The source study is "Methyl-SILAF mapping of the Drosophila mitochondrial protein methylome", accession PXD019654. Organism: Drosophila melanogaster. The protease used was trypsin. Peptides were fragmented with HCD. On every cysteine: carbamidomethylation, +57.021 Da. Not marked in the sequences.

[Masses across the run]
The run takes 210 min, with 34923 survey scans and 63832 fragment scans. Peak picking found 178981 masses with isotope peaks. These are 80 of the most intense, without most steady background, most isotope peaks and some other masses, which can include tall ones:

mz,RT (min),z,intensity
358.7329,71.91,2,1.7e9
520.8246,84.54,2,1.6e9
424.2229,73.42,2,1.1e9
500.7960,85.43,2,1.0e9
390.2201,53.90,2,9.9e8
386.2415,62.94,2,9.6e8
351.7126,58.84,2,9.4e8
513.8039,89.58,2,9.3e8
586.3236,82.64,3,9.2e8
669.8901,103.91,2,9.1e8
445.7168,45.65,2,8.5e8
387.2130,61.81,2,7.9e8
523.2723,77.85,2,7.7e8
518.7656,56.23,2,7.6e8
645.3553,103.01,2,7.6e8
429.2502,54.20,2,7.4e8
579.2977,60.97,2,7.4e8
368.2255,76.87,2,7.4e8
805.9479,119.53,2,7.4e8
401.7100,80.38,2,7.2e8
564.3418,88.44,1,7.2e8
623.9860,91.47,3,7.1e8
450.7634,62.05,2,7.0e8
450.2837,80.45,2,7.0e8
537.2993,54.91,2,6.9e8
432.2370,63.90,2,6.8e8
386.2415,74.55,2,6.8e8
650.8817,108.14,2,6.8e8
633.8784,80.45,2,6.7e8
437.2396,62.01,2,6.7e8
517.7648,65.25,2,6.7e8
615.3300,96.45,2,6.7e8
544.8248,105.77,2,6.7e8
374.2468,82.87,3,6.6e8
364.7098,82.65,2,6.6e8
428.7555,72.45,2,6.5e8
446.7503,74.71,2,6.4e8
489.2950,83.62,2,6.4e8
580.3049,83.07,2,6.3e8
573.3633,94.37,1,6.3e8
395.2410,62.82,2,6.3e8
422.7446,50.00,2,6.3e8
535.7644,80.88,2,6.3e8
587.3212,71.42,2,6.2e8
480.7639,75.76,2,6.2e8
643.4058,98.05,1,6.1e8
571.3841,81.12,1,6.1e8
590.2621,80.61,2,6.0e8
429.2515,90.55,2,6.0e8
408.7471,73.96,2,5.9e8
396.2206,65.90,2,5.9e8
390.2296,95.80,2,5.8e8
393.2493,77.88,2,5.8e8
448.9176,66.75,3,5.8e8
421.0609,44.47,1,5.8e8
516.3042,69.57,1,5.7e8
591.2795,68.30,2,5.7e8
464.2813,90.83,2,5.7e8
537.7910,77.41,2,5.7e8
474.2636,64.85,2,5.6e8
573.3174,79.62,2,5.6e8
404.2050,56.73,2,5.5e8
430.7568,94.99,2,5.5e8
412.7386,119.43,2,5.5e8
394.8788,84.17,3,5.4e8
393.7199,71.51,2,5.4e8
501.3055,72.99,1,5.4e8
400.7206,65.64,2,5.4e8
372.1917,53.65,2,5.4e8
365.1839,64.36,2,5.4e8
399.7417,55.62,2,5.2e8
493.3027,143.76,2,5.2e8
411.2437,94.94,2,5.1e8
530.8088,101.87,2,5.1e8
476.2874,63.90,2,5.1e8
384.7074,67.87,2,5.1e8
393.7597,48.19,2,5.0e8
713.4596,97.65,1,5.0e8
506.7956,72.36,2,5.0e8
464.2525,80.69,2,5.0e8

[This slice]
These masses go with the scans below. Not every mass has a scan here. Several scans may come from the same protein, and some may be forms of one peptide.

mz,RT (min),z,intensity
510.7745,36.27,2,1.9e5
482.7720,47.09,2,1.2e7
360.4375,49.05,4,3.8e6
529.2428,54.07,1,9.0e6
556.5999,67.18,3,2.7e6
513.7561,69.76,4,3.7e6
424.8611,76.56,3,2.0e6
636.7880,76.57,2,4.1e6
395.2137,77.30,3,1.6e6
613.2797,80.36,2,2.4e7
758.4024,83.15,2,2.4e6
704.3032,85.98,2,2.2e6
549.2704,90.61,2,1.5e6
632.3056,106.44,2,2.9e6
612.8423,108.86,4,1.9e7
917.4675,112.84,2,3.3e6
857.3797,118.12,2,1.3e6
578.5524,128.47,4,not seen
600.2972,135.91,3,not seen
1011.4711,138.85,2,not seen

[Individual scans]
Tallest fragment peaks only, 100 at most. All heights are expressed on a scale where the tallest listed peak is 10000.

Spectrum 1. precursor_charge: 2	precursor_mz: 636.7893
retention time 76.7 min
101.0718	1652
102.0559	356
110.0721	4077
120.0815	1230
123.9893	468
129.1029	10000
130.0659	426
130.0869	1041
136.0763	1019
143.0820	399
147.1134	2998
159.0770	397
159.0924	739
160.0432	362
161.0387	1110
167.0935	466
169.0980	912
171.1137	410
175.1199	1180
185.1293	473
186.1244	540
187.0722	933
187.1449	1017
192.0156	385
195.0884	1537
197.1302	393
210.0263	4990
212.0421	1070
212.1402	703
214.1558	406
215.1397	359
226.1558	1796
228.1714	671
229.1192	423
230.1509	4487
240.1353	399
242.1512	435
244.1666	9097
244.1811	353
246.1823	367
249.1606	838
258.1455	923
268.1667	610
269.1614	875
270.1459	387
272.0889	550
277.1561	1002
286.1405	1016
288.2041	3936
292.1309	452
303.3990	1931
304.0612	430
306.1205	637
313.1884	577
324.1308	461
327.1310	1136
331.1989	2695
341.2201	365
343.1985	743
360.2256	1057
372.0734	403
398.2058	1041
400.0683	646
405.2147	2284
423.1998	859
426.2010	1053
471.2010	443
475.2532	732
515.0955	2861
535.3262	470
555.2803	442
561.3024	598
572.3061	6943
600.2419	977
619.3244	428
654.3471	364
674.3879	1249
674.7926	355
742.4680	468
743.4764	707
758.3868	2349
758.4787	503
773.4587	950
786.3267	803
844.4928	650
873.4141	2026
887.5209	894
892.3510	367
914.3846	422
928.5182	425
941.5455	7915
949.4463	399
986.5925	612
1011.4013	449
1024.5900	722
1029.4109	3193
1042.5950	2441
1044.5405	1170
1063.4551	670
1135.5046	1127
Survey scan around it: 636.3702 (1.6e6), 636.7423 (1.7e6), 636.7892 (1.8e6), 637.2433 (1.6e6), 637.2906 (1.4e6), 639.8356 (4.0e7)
First choice: HGEFEWQDPK (confident, 99%)
Protein: Adrenodoxin-like protein 1, mitochondrial (Fdx1, P37193)
Ion assignments: {"immonium Q": 101.0718, "immonium E": 102.0559, "immonium H": 110.0721, "immonium F": 120.0815, "y1-H2O": 129.1029, "y1-NH3": 130.0869, "y1": 147.1134, "immonium W": 159.0924, "a2": 167.0935, "b2": 195.0884, "y2-H2O": 226.1558, "y2": 244.1666, "b3-H2O": 306.1205, "b3": 324.1308, "b4": 471.2010, "b5": 600.2419, "b6": 786.3267, "b7": 914.3846, "y7": 949.4463, "b8-H2O": 1011.4013, "b8": 1029.4109, "y9": 1135.5046}
Another precursor seems to contribute: TKTPAVLSADLR, 2+, precursor 636.37. Ions: y1 175.1199, b2 230.1509, y2 288.2041, b3 331.1989, y5 561.3024, y6 674.3879, y7 773.4587, y8 844.4928, y9 941.5455, y10 1042.5950

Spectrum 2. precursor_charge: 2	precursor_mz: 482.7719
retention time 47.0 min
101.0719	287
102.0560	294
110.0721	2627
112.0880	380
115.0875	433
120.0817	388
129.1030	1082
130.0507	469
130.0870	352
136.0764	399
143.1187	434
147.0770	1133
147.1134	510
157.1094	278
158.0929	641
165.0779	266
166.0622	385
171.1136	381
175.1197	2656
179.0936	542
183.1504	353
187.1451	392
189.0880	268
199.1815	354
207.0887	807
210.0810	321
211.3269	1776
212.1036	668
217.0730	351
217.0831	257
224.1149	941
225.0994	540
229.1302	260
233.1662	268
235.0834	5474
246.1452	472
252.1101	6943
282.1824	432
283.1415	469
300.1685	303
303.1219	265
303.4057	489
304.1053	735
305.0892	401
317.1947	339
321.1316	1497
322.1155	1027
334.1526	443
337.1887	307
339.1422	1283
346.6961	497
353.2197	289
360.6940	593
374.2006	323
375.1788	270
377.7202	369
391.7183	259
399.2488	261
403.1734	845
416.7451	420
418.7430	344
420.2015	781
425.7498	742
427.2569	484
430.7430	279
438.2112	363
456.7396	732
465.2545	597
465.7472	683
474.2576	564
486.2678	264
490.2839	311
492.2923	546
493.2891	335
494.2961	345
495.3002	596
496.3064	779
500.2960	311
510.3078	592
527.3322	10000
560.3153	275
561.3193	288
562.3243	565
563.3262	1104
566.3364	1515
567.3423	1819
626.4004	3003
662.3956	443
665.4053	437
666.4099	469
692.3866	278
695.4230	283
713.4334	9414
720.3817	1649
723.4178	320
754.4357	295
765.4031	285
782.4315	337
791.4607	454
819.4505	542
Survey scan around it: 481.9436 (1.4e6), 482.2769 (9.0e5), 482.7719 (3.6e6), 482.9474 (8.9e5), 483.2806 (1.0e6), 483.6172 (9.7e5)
First choice: NHSVPIAAR (confident, 99%)
Protein: Farnesyl pyrophosphate synthase (Fpps, Q7KN61)
Ion assignments: {"immonium H": 110.0721, "immonium R-NH3": 112.0880, "y1-H2O": 157.1094, "y1-NH3": 158.0929, "y1": 175.1197, "internal-HS-H2O": 207.0887, "a2": 224.1149, "internal-HS": 225.0994, "y2-NH3": 229.1302, "b2-NH3": 235.0834, "b2": 252.1101, "internal-PIA": 282.1824, "y3-NH3": 300.1685, "y3": 317.1947, "b3-H2O": 321.1316, "b3-NH3": 322.1155, "b3": 339.1422, "internal-PIAA": 353.2197, "y8-H2O 2+": 416.7451, "b4-H2O": 420.2015, "y8 2+": 425.7498, "b4": 438.2112, "prec-NH3 2+": 474.2576, "y5-NH3": 510.3078, "y5": 527.3322, "y6": 626.4004, "y7-H2O": 695.4230, "y7": 713.4334}

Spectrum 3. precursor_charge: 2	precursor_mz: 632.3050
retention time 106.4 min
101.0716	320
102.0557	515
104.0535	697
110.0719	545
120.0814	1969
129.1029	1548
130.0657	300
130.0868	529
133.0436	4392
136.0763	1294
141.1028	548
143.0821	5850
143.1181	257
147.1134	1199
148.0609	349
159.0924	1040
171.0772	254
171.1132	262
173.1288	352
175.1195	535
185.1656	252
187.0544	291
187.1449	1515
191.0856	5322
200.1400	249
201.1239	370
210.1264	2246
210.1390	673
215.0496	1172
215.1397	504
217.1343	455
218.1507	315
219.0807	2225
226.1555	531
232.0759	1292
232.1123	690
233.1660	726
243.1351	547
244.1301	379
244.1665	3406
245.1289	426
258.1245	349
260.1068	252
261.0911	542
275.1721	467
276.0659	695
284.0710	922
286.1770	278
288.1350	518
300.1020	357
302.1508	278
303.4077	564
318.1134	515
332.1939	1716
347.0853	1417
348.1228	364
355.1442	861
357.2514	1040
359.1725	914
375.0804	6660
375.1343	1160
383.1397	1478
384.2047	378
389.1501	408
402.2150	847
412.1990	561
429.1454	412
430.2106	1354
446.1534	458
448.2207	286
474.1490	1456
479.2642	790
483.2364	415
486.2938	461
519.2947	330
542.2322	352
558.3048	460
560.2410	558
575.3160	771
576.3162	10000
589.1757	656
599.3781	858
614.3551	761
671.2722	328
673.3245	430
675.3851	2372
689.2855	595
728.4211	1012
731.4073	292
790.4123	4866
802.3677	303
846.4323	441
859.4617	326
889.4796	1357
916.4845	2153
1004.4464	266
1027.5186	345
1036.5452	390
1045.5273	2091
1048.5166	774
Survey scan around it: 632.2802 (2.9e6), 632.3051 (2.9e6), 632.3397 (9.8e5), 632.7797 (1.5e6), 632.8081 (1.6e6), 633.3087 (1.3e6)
First choice: SMEGMELELPK (confident, 99%)
Protein: Adrenodoxin-like protein 1, mitochondrial (Fdx1, P37193)
Ion assignments: {"immonium E": 102.0557, "immonium M": 104.0535, "y1-H2O": 129.1029, "y1-NH3": 130.0868, "y1": 147.1134, "a2": 191.0856, "b2": 219.0807, "y2-H2O": 226.1555, "y2": 244.1665, "internal-MEG-H2O": 300.1020, "internal-MEG": 318.1134, "b3": 348.1228, "y3": 357.2514, "y4": 486.2938, "y5": 599.3781, "y6": 728.4211, "y7": 859.4617, "y8": 916.4845, "y9-H2O": 1027.5186, "y9": 1045.5273}

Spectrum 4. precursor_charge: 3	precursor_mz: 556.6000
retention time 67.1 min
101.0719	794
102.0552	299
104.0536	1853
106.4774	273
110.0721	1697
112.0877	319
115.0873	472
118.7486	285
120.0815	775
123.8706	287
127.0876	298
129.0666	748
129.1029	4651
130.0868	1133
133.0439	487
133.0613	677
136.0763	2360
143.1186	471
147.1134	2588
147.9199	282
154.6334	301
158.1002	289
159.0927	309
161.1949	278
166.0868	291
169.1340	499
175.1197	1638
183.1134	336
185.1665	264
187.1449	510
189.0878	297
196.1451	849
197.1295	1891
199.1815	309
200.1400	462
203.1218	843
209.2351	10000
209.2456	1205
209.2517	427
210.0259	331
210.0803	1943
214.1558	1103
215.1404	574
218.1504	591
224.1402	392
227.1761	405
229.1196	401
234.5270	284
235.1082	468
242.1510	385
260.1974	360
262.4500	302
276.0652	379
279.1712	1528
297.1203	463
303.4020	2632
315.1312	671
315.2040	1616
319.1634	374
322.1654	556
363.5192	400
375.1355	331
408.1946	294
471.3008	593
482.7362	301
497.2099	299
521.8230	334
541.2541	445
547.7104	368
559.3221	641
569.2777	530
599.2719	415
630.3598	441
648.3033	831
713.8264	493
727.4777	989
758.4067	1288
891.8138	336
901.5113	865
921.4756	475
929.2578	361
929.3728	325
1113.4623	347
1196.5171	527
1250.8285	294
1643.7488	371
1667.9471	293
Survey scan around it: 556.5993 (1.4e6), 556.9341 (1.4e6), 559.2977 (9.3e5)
First choice: QIMVDCYGKEEPAK (confident, 99%)
Protein: Farnesyl pyrophosphate synthase (Fpps, Q7KN61)
Ion assignments: {"a1": 101.0719, "immonium E": 102.0552, "immonium M": 104.0536, "y1-H2O": 129.1029, "y1-NH3": 130.0868, "immonium C(cam)": 133.0439, "immonium Y": 136.0763, "y1": 147.1134, "y2-H2O": 200.1400, "a2": 214.1558, "y2": 218.1504, "b2-H2O": 224.1402, "b2": 242.1510, "y3": 315.2040, "internal-VDC": 375.1355, "y9 2+": 541.2541, "b5-H2O": 569.2777, "y11 2+": 648.3033, "y12 2+": 713.8264, "y7": 758.4067, "y8": 921.4756}

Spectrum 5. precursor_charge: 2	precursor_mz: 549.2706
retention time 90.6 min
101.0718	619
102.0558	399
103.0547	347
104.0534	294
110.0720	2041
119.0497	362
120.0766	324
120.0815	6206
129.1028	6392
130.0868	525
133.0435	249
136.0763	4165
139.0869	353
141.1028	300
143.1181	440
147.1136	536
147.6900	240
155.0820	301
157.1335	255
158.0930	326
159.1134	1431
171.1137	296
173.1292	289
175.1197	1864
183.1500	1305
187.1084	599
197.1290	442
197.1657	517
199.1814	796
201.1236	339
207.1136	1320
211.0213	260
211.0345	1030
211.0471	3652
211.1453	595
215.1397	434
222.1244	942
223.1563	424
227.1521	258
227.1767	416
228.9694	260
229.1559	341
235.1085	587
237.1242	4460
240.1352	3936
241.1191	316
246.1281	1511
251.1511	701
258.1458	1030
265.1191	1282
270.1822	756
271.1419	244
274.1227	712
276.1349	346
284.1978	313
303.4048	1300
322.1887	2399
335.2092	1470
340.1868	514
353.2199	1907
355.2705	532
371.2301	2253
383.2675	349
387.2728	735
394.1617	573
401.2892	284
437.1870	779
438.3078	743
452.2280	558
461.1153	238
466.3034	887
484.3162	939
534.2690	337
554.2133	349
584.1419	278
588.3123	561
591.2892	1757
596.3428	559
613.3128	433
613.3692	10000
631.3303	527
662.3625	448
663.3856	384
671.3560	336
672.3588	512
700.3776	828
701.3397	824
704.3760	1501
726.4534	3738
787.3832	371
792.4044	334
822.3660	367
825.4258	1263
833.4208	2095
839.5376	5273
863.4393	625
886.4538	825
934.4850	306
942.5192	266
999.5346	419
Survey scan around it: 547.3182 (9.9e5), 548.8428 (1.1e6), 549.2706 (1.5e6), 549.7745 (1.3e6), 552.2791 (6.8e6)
First choice: TYELGPDFR (fairly confident, 85%)
Protein: FI20725p1 (CG15293-RA, I7CDY4)
Ion assignments: {"immonium E": 102.0558, "immonium F": 120.0815, "immonium Y": 136.0763, "y1-NH3": 158.0930, "y1": 175.1197, "a2": 237.1242, "b2": 265.1191, "y2": 322.1887, "b3": 394.1617, "y4": 534.2690, "y5": 591.2892, "y6": 704.3760, "y7": 833.4208}

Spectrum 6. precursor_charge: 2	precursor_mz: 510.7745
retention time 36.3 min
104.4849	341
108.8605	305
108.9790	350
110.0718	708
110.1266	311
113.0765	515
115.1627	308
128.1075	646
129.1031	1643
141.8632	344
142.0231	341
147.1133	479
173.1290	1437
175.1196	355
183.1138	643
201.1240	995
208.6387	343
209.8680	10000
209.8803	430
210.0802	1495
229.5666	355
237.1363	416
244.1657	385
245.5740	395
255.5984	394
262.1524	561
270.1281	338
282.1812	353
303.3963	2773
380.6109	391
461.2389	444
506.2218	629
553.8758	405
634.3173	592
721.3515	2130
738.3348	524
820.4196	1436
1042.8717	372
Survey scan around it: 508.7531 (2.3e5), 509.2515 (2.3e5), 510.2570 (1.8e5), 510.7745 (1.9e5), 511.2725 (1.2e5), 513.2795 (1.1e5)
First choice: VTVSKDESR (confident, 99%)
Protein: Farnesyl pyrophosphate synthase (Fpps, Q7KN61)
Ion assignments: {"a2": 173.1290, "y1": 175.1196, "b2-H2O": 183.1138, "b2": 201.1240, "y2": 262.1524, "b3-H2O": 282.1812, "y8 2+": 461.2389, "y4": 506.2218, "y5": 634.3173, "y6": 721.3515, "y7": 820.4196}

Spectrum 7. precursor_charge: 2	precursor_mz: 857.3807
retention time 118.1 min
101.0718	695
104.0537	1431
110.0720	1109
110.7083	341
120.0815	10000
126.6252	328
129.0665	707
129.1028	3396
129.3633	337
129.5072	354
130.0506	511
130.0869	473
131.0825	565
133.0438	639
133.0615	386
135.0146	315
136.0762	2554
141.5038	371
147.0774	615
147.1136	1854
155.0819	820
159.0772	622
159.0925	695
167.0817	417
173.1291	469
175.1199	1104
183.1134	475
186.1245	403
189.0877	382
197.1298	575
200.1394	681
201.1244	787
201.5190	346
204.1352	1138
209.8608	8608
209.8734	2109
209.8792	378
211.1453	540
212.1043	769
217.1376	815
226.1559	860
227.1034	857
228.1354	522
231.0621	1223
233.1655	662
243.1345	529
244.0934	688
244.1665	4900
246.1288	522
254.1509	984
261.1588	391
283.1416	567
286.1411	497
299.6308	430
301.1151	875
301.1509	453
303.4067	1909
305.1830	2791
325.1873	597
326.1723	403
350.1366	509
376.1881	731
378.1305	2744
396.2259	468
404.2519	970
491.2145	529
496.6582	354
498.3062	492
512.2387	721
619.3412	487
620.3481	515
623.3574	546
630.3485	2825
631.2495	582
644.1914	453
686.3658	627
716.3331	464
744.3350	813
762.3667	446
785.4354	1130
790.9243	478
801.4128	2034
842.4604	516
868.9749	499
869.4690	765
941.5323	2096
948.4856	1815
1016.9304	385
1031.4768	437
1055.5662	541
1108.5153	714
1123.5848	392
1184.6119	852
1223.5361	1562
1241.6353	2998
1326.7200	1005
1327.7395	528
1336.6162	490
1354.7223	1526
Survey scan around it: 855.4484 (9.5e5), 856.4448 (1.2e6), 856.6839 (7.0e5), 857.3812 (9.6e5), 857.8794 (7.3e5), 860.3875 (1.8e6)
First choice: DDFLDCFGNPEVTGK (confident, 99%)
Protein: Farnesyl pyrophosphate synthase (Fpps, Q7KN61)
Ion assignments: {"immonium F": 120.0815, "y1-H2O": 129.1028, "y1-NH3": 130.0869, "immonium C(cam)": 133.0438, "y1": 147.1136, "y2-H2O": 186.1245, "y2": 204.1352, "b2": 231.0621, "y3": 305.1830, "internal-PEV": 326.1723, "a3": 350.1366, "internal-DFL": 376.1881, "b3": 378.1305, "y4": 404.2519, "b4": 491.2145, "y6": 630.3485, "y8": 801.4128, "y9": 948.4856, "y10": 1108.5153, "y11": 1223.5361, "y12": 1336.6162}

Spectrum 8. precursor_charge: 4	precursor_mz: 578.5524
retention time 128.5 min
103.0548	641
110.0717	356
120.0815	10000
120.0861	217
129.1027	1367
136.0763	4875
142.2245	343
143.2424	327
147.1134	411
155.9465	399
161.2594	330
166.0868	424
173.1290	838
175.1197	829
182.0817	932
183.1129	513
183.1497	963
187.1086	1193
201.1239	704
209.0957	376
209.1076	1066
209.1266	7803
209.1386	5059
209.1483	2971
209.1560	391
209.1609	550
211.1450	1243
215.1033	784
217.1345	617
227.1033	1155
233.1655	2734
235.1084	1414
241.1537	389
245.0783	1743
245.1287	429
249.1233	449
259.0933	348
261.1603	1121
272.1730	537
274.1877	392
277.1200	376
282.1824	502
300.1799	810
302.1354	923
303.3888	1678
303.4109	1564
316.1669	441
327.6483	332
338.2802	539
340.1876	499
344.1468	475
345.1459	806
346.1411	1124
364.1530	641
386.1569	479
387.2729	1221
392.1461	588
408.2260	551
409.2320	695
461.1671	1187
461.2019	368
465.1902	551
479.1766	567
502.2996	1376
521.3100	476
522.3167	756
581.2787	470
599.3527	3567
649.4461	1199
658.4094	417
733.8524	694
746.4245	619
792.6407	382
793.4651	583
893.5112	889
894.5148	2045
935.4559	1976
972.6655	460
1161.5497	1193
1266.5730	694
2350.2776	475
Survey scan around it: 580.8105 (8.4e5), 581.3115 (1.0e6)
First choice: VTVSKDESRDFMAVFPDLVR (fairly confident, 90%)
Protein: Farnesyl pyrophosphate synthase (Fpps, Q7KN61)
Ion assignments: {"immonium F": 120.0815, "a2": 173.1290, "y1": 175.1197, "b2-H2O": 183.1129, "b2": 201.1239, "y2": 274.1877, "b3-H2O": 282.1824, "y5 2+": 300.1799, "y3": 387.2729, "y4": 502.2996, "y5": 599.3527, "b13 2+": 733.8524, "y6": 746.4245}

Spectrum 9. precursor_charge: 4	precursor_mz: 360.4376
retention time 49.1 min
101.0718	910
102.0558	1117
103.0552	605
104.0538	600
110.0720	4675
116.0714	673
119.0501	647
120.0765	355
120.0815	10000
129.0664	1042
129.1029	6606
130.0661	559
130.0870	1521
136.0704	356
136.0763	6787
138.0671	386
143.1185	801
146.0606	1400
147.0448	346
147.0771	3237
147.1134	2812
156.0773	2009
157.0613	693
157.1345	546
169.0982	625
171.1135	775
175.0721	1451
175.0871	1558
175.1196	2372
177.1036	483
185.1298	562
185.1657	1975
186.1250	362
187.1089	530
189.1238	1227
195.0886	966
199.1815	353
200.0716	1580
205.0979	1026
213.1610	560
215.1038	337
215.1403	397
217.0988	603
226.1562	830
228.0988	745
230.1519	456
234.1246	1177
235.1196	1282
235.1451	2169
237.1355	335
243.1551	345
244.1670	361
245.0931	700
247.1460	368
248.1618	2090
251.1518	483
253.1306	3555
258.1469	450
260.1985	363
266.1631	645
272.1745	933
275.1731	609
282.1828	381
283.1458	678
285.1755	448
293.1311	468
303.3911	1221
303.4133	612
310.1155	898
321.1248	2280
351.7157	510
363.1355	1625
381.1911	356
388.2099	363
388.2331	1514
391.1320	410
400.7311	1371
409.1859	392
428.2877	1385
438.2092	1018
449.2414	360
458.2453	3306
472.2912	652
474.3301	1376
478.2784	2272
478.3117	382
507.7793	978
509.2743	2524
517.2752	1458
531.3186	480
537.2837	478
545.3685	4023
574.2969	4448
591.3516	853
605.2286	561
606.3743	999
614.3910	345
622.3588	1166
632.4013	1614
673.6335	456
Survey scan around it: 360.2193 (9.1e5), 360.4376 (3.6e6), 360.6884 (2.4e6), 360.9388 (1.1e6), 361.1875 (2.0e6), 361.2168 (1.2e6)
First choice: NFYVDGHKPKPH (confident, 99%)
Protein: Adrenodoxin-like protein 1, mitochondrial (Fdx1, P37193)
Ion assignments: {"immonium H": 110.0720, "immonium F": 120.0815, "immonium Y": 136.0763, "y1-H2O": 138.0671, "y1": 156.0773, "a2": 234.1246, "y2-H2O": 235.1196, "b2-NH3": 245.0931, "y2": 253.1306, "internal-DGH": 310.1155, "y7 2+": 400.7311, "internal-VDGH": 409.1859, "internal-DGHK": 438.2092, "y8-H2O 2+": 449.2414, "y8 2+": 458.2453, "y4": 478.2784, "y9 2+": 507.7793, "y5": 606.3743}

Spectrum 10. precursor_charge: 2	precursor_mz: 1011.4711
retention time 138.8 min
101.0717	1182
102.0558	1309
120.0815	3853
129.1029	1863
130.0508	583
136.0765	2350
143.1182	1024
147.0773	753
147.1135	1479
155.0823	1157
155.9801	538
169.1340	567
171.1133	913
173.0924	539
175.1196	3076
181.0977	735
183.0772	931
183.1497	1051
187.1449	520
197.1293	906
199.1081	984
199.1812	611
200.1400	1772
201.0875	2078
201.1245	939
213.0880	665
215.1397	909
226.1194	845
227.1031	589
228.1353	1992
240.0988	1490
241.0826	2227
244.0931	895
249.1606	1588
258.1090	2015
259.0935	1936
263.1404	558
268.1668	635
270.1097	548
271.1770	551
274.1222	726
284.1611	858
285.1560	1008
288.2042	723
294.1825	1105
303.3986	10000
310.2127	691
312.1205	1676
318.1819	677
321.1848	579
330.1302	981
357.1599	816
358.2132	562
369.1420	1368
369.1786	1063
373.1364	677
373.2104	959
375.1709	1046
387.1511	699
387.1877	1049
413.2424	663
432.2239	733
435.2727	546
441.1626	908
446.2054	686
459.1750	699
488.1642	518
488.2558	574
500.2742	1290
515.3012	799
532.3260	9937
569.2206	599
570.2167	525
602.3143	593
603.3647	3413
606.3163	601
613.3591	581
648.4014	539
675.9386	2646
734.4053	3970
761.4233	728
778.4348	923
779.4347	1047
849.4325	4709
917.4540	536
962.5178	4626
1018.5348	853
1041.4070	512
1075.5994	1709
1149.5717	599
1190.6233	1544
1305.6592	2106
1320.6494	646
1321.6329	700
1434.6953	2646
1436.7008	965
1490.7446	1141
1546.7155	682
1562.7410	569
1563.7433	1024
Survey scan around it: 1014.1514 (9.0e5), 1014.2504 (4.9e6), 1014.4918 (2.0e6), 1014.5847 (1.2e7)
First choice: EAEEQEDDLLDMAPFLR selected as M+1 (confident, 99%)
Protein: Adrenodoxin-like protein 1, mitochondrial (Fdx1, P37193)
Ion assignments: {"immonium Q": 101.0717, "a1": 102.0558, "immonium F": 120.0815, "a2": 173.0924, "y1": 175.1196, "b2-H2O": 183.0772, "b2": 201.0875, "internal-EQ-H2O": 240.0988, "internal-EE-H2O": 241.0826, "internal-EQ": 258.1090, "internal-EE": 259.0935, "y2-NH3": 271.1770, "y2": 288.2042, "b3-H2O": 312.1205, "b3": 330.1302, "internal-PFL": 358.2132, "internal-EEQ-H2O": 369.1420, "internal-QED": 373.1364, "internal-EEQ": 387.1511, "y3": 435.2727, "b4-H2O": 441.1626, "b4": 459.1750, "internal-QEDD": 488.1642, "y4-NH3": 515.3012, "y4": 532.3260, "b5-H2O": 569.2206, "y5": 603.3647, "y6": 734.4053, "y7": 849.4325, "y8": 962.5178, "b9-H2O": 1041.4070, "y9": 1075.5994, "y10": 1190.6233, "y11": 1305.6592, "y12": 1434.6953}

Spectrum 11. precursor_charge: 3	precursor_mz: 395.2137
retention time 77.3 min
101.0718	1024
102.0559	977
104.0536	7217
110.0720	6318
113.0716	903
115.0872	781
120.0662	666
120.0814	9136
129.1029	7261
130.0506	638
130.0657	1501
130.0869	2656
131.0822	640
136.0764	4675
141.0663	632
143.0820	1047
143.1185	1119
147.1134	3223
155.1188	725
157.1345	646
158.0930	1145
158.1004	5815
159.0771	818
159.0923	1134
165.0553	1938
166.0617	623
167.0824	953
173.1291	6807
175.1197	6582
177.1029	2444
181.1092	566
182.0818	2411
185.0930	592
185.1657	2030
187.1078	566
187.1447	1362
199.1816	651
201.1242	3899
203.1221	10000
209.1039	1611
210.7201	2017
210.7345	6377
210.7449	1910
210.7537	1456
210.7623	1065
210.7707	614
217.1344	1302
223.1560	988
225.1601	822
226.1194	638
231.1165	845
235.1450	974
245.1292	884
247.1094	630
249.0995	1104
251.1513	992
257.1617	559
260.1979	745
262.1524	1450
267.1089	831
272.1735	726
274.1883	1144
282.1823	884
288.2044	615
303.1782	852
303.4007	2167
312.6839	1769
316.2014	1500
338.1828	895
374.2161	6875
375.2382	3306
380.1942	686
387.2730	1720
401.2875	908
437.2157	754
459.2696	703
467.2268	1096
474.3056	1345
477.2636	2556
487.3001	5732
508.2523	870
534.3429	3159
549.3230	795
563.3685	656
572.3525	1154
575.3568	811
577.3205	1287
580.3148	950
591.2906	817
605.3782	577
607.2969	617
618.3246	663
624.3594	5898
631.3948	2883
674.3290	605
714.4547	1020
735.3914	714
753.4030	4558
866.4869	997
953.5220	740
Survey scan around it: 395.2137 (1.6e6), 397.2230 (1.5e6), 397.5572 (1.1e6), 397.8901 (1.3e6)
First choice: MVSLEHIAQR (confident, 99%)
Protein: ATP-binding cassette sub-family D member 1 (Abcd1, Q7JUN3)
Ion assignments: {"immonium Q": 101.0718, "immonium E": 102.0559, "immonium M": 104.0536, "immonium H": 110.0720, "y1-NH3": 158.0930, "y1": 175.1197, "a2": 203.1221, "b2": 231.1165, "y2": 303.1782, "y5 2+": 312.6839, "y3": 374.2161, "internal-LEH": 380.1942, "internal-SLEH": 467.2268, "y8 2+": 477.2636, "y4": 487.3001, "y5": 624.3594, "y6-H2O": 735.3914, "y6": 753.4030, "y7": 866.4869, "y8": 953.5220}

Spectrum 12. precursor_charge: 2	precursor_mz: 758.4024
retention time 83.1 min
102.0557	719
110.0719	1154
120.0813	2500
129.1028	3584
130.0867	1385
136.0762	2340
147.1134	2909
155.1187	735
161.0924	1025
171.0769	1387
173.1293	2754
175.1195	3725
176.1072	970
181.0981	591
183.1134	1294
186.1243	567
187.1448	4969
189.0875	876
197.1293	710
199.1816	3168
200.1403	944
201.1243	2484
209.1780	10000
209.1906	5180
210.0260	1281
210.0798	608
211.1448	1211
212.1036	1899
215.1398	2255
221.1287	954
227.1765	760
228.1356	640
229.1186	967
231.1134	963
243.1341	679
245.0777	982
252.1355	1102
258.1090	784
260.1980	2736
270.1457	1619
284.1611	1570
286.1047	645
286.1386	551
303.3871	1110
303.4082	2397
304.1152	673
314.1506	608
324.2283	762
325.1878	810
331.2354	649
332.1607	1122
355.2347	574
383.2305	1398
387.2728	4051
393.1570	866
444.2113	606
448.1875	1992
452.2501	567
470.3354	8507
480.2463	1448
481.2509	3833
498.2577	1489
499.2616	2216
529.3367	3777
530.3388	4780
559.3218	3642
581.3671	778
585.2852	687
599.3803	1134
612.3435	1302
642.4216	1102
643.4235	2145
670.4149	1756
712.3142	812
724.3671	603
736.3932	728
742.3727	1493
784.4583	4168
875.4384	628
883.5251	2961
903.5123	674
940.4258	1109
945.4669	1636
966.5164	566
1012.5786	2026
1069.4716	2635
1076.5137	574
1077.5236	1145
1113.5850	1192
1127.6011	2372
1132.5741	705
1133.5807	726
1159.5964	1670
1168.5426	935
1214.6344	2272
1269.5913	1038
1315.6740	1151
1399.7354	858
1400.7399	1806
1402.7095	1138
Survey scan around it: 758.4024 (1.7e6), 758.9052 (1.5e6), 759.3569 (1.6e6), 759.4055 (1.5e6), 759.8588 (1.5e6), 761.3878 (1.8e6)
First choice: ISTSDEVNAEPIIK (confident, 99%)
Protein: Farnesyl pyrophosphate synthase (Fpps, Q7KN61)
Ion assignments: {"immonium E": 102.0557, "y1-H2O": 129.1028, "y1-NH3": 130.0867, "y1": 147.1134, "a2": 173.1293, "b2-H2O": 183.1134, "b2": 201.1243, "y2": 260.1980, "b3-H2O": 284.1611, "internal-TSD-H2O": 286.1047, "internal-TSD": 304.1152, "internal-PII": 324.2283, "y4": 470.3354, "y5-H2O": 581.3671, "y5": 599.3803, "y6": 670.4149, "y7": 784.4583, "y8": 883.5251, "y9": 1012.5786, "y10": 1127.6011, "y11": 1214.6344, "y12": 1315.6740, "y13": 1402.7095}

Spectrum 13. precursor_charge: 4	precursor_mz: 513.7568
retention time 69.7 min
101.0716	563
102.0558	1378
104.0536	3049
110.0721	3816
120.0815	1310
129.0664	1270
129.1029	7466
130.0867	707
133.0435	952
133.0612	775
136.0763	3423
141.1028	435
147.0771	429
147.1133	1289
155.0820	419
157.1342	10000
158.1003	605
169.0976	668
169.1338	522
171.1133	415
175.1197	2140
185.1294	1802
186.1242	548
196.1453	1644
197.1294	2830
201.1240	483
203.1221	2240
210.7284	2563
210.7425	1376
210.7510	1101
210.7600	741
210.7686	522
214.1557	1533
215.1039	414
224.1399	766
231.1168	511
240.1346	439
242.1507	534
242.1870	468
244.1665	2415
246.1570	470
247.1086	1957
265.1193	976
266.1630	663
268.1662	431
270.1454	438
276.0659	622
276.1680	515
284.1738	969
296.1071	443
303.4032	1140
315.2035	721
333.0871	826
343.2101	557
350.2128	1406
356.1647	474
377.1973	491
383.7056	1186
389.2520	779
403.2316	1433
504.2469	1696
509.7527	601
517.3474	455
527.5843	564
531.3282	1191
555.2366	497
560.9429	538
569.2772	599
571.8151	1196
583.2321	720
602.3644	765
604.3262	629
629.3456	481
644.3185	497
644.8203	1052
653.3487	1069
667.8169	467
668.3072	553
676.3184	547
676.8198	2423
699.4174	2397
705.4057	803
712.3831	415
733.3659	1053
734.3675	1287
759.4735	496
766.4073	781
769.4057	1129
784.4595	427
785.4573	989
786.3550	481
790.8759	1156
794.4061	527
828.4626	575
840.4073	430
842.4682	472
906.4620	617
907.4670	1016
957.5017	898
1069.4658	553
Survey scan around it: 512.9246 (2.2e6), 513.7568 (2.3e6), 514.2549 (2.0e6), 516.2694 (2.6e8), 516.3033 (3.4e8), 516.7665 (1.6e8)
Against scan 4, this peptide measures about 384.22 Da heavier. Recurring here: scan 4's b2. Moved by the same mass, divided by the ion's charge: that scan's y1 to 531.3282 (y4 here), y2 to 602.3644 (y5 here), y3 to 699.4174 (y6 here), y9 2+ to 733.3659 (y12 2+ here), y11 2+ to 840.4073 (y14 2+ here).
First choice: QIMVDCYGKEEPAKVER (confident, 99%)
Protein: Farnesyl pyrophosphate synthase (Fpps, Q7KN61)
Ion assignments: {"a1": 101.0716, "immonium E": 102.0558, "immonium M": 104.0536, "immonium C(cam)": 133.0435, "immonium Y": 136.0763, "y1": 175.1197, "a2": 214.1557, "b2-H2O": 224.1399, "b2": 242.1507, "y4 2+": 266.1630, "y6 2+": 350.2128, "b3-NH3": 356.1647, "y3": 403.2316, "y13 3+": 527.5843, "y4": 531.3282, "b5-H2O": 569.2772, "y10 2+": 571.8151, "y5": 602.3644, "y11 2+": 653.3487, "y6": 699.4174, "y12 2+": 733.3659, "y13 2+": 790.8759, "y7": 828.4626, "y14 2+": 840.4073, "y8": 957.5017}

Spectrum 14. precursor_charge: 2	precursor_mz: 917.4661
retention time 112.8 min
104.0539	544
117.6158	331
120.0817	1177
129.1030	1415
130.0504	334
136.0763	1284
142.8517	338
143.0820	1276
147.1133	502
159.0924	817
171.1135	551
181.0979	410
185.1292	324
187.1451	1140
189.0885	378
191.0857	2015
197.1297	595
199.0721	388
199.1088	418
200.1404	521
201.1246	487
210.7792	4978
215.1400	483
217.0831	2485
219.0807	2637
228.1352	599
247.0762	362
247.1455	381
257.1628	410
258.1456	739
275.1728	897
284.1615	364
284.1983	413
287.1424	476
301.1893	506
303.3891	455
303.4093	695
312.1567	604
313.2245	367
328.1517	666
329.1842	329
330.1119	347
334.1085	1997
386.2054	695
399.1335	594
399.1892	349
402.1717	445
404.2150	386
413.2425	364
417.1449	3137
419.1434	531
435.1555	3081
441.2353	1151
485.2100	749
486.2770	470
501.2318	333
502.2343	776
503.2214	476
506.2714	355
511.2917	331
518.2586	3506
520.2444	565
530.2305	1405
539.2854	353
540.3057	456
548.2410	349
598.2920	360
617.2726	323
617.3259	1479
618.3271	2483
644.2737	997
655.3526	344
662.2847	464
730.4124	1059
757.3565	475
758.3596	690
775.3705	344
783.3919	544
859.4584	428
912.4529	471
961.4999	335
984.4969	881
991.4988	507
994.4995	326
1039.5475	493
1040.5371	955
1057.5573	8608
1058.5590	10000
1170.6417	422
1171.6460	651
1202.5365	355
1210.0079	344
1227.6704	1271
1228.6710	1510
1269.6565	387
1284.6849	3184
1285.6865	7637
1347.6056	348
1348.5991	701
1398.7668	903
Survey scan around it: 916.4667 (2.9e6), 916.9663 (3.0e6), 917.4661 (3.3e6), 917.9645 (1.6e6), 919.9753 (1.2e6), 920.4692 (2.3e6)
First choice: SMDTIGGLPTELVNEQK selected as M+2 (confident, 99%)
Protein: Farnesyl pyrophosphate synthase (Fpps, Q7KN61)
Ion assignments: {"immonium M": 104.0539, "y1-H2O": 129.1030, "y1": 147.1133, "a2": 191.0857, "b2": 219.0807, "internal-IGG": 228.1352, "y2-H2O": 257.1628, "y2-NH3": 258.1456, "y2": 275.1728, "internal-PTE": 328.1517, "internal-TIGG": 329.1842, "b3": 334.1085, "y3-H2O": 386.2054, "y3": 404.2150, "b4-H2O": 417.1449, "b4": 435.1555, "internal-LPTE": 441.2353, "y4-NH3": 501.2318, "y4-NH3 isotope": 502.2343, "y4": 518.2586, "a5": 520.2444, "b5-H2O": 530.2305, "internal-PTELV": 540.3057, "b5": 548.2410, "y5": 617.3259, "y5 isotope": 618.3271, "b7-H2O": 644.2737, "b7": 662.2847, "y6": 730.4124, "b8-H2O": 757.3565, "b8-H2O isotope": 758.3596, "b8": 775.3705, "y7": 859.4584, "y9-H2O": 1039.5475, "y9-NH3": 1040.5371, "y9": 1057.5573, "y9 isotope": 1058.5590, "y10": 1170.6417, "y10 isotope": 1171.6460, "y11": 1227.6704, "y11 isotope": 1228.6710, "y12": 1284.6849, "y12 isotope": 1285.6865}

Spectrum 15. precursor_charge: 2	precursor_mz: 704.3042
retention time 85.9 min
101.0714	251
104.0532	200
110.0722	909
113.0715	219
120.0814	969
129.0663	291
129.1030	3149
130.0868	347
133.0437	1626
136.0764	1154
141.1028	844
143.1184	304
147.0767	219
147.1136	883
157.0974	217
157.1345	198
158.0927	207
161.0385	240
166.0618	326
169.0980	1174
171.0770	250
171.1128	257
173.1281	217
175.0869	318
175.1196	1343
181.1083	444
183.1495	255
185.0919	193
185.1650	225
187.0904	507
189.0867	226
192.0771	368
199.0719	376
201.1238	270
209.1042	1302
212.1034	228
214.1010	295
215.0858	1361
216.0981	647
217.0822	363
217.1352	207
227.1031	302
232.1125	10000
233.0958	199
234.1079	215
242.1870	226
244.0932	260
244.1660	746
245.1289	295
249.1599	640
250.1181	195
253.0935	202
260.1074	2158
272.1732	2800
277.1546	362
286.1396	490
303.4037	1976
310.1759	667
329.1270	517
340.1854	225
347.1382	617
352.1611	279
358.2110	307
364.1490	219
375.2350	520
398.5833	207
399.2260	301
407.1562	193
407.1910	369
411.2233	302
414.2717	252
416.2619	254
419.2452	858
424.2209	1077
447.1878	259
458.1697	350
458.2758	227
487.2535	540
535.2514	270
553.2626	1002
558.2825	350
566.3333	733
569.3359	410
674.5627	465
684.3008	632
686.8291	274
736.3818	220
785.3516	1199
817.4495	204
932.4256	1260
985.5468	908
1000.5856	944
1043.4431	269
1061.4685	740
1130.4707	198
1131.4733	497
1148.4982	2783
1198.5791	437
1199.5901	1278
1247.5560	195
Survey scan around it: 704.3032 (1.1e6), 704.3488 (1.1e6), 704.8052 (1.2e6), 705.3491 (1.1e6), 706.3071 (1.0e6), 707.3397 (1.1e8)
First choice: CVSEFTMENYK (confident, 99%)
Protein: Farnesyl pyrophosphate synthase (Fpps, Q7KN61)
Ion assignments: {"immonium M": 104.0532, "immonium F": 120.0814, "y1-H2O": 129.1030, "y1-NH3": 130.0868, "a1": 133.0437, "immonium Y": 136.0764, "y1": 147.1136, "internal-SE-CO": 189.0867, "internal-SE-H2O": 199.0719, "internal-TM-H2O": 215.0858, "internal-EN-CO": 216.0981, "internal-SE": 217.0822, "a2": 232.1125, "internal-TM": 233.0958, "internal-EN": 244.0932, "b2": 260.1074, "y2": 310.1759, "b3-H2O": 329.1270, "b3": 347.1382, "internal-SEF": 364.1490, "internal-ENY": 407.1562, "y3-NH3": 407.1910, "y3": 424.2209, "b4-H2O": 458.1697, "y4-H2O": 535.2514, "y4": 553.2626, "y5": 684.3008, "y6": 785.3516, "y7": 932.4256, "y8-H2O": 1043.4431, "y8": 1061.4685, "y9-H2O": 1130.4707, "y9-NH3": 1131.4733, "y9": 1148.4982, "y10": 1247.5560}

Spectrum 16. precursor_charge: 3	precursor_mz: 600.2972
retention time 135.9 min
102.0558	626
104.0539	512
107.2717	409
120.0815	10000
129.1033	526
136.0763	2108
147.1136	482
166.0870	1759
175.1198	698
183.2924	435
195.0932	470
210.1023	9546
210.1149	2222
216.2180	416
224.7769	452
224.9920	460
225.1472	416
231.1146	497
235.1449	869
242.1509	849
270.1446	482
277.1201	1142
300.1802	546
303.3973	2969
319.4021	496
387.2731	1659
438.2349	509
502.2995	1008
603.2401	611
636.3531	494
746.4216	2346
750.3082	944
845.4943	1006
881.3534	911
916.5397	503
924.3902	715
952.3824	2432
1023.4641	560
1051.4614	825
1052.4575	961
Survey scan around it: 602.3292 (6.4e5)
First choice: DESRDFMAVFPDLVR selected as M+2 (confident, 99%)
Protein: Farnesyl pyrophosphate synthase (Fpps, Q7KN61)
Ion assignments: {"immonium E": 102.0558, "immonium M": 104.0539, "immonium F": 120.0815, "y1": 175.1198, "y5 2+": 300.1802, "y3": 387.2731, "y4": 502.2995, "b5": 603.2401, "y6": 746.4216, "b6": 750.3082, "y7": 845.4943, "b7": 881.3534, "y8": 916.5397, "a8": 924.3902, "b8": 952.3824, "a9": 1023.4641, "b9": 1051.4614, "b9 isotope": 1052.4575}

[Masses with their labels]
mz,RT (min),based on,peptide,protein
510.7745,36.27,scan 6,VTVSKDESR,Fpps
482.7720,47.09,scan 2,NHSVPIAAR,Fpps
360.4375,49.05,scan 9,NFYVDGHKPKPH,Fdx1
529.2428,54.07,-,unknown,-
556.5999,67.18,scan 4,QIMVDCYGKEEPAK,Fpps
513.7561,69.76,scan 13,QIMVDCYGKEEPAKVER,Fpps
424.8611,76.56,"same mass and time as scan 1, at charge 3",HGEFEWQDPK,Fdx1
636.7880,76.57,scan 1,HGEFEWQDPK,Fdx1
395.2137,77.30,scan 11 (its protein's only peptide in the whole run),MVSLEHIAQR,Abcd1 (rests on one peptide)
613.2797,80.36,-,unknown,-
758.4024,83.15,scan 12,ISTSDEVNAEPIIK,Fpps
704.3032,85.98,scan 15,CVSEFTMENYK,Fpps
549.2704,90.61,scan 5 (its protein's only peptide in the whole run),TYELGPDFR,FI20725p1 (I7CDY4) (rests on one peptide)
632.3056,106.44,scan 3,SMEGMELELPK,Fdx1
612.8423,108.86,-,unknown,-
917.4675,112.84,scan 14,SMDTIGGLPTELVNEQK selected as M+2,Fpps
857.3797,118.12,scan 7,DDFLDCFGNPEVTGK,Fpps
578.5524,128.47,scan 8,VTVSKDESRDFMAVFPDLVR,Fpps
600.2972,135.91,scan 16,DESRDFMAVFPDLVR selected as M+2,Fpps
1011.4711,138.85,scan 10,EAEEQEDDLLDMAPFLR selected as M+1,Fdx1

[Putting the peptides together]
- Scans 1, 3, 9 and 10: 4 peptides of Adrenodoxin-like protein 1, mitochondrial (Fdx1, P37193). These scans cover residues 42-51, 117-133, 147-157 and 161-172 of its 172 residues.
- Scans 2, 4, 6, 7, 8, 12, 13, 14, 15 and 16: 10 peptides of Farnesyl pyrophosphate synthase (Fpps, Q7KN61). These scans cover residues 25-55, 68-96, 250-260, 309-323 and 350-366 of its 419 residues.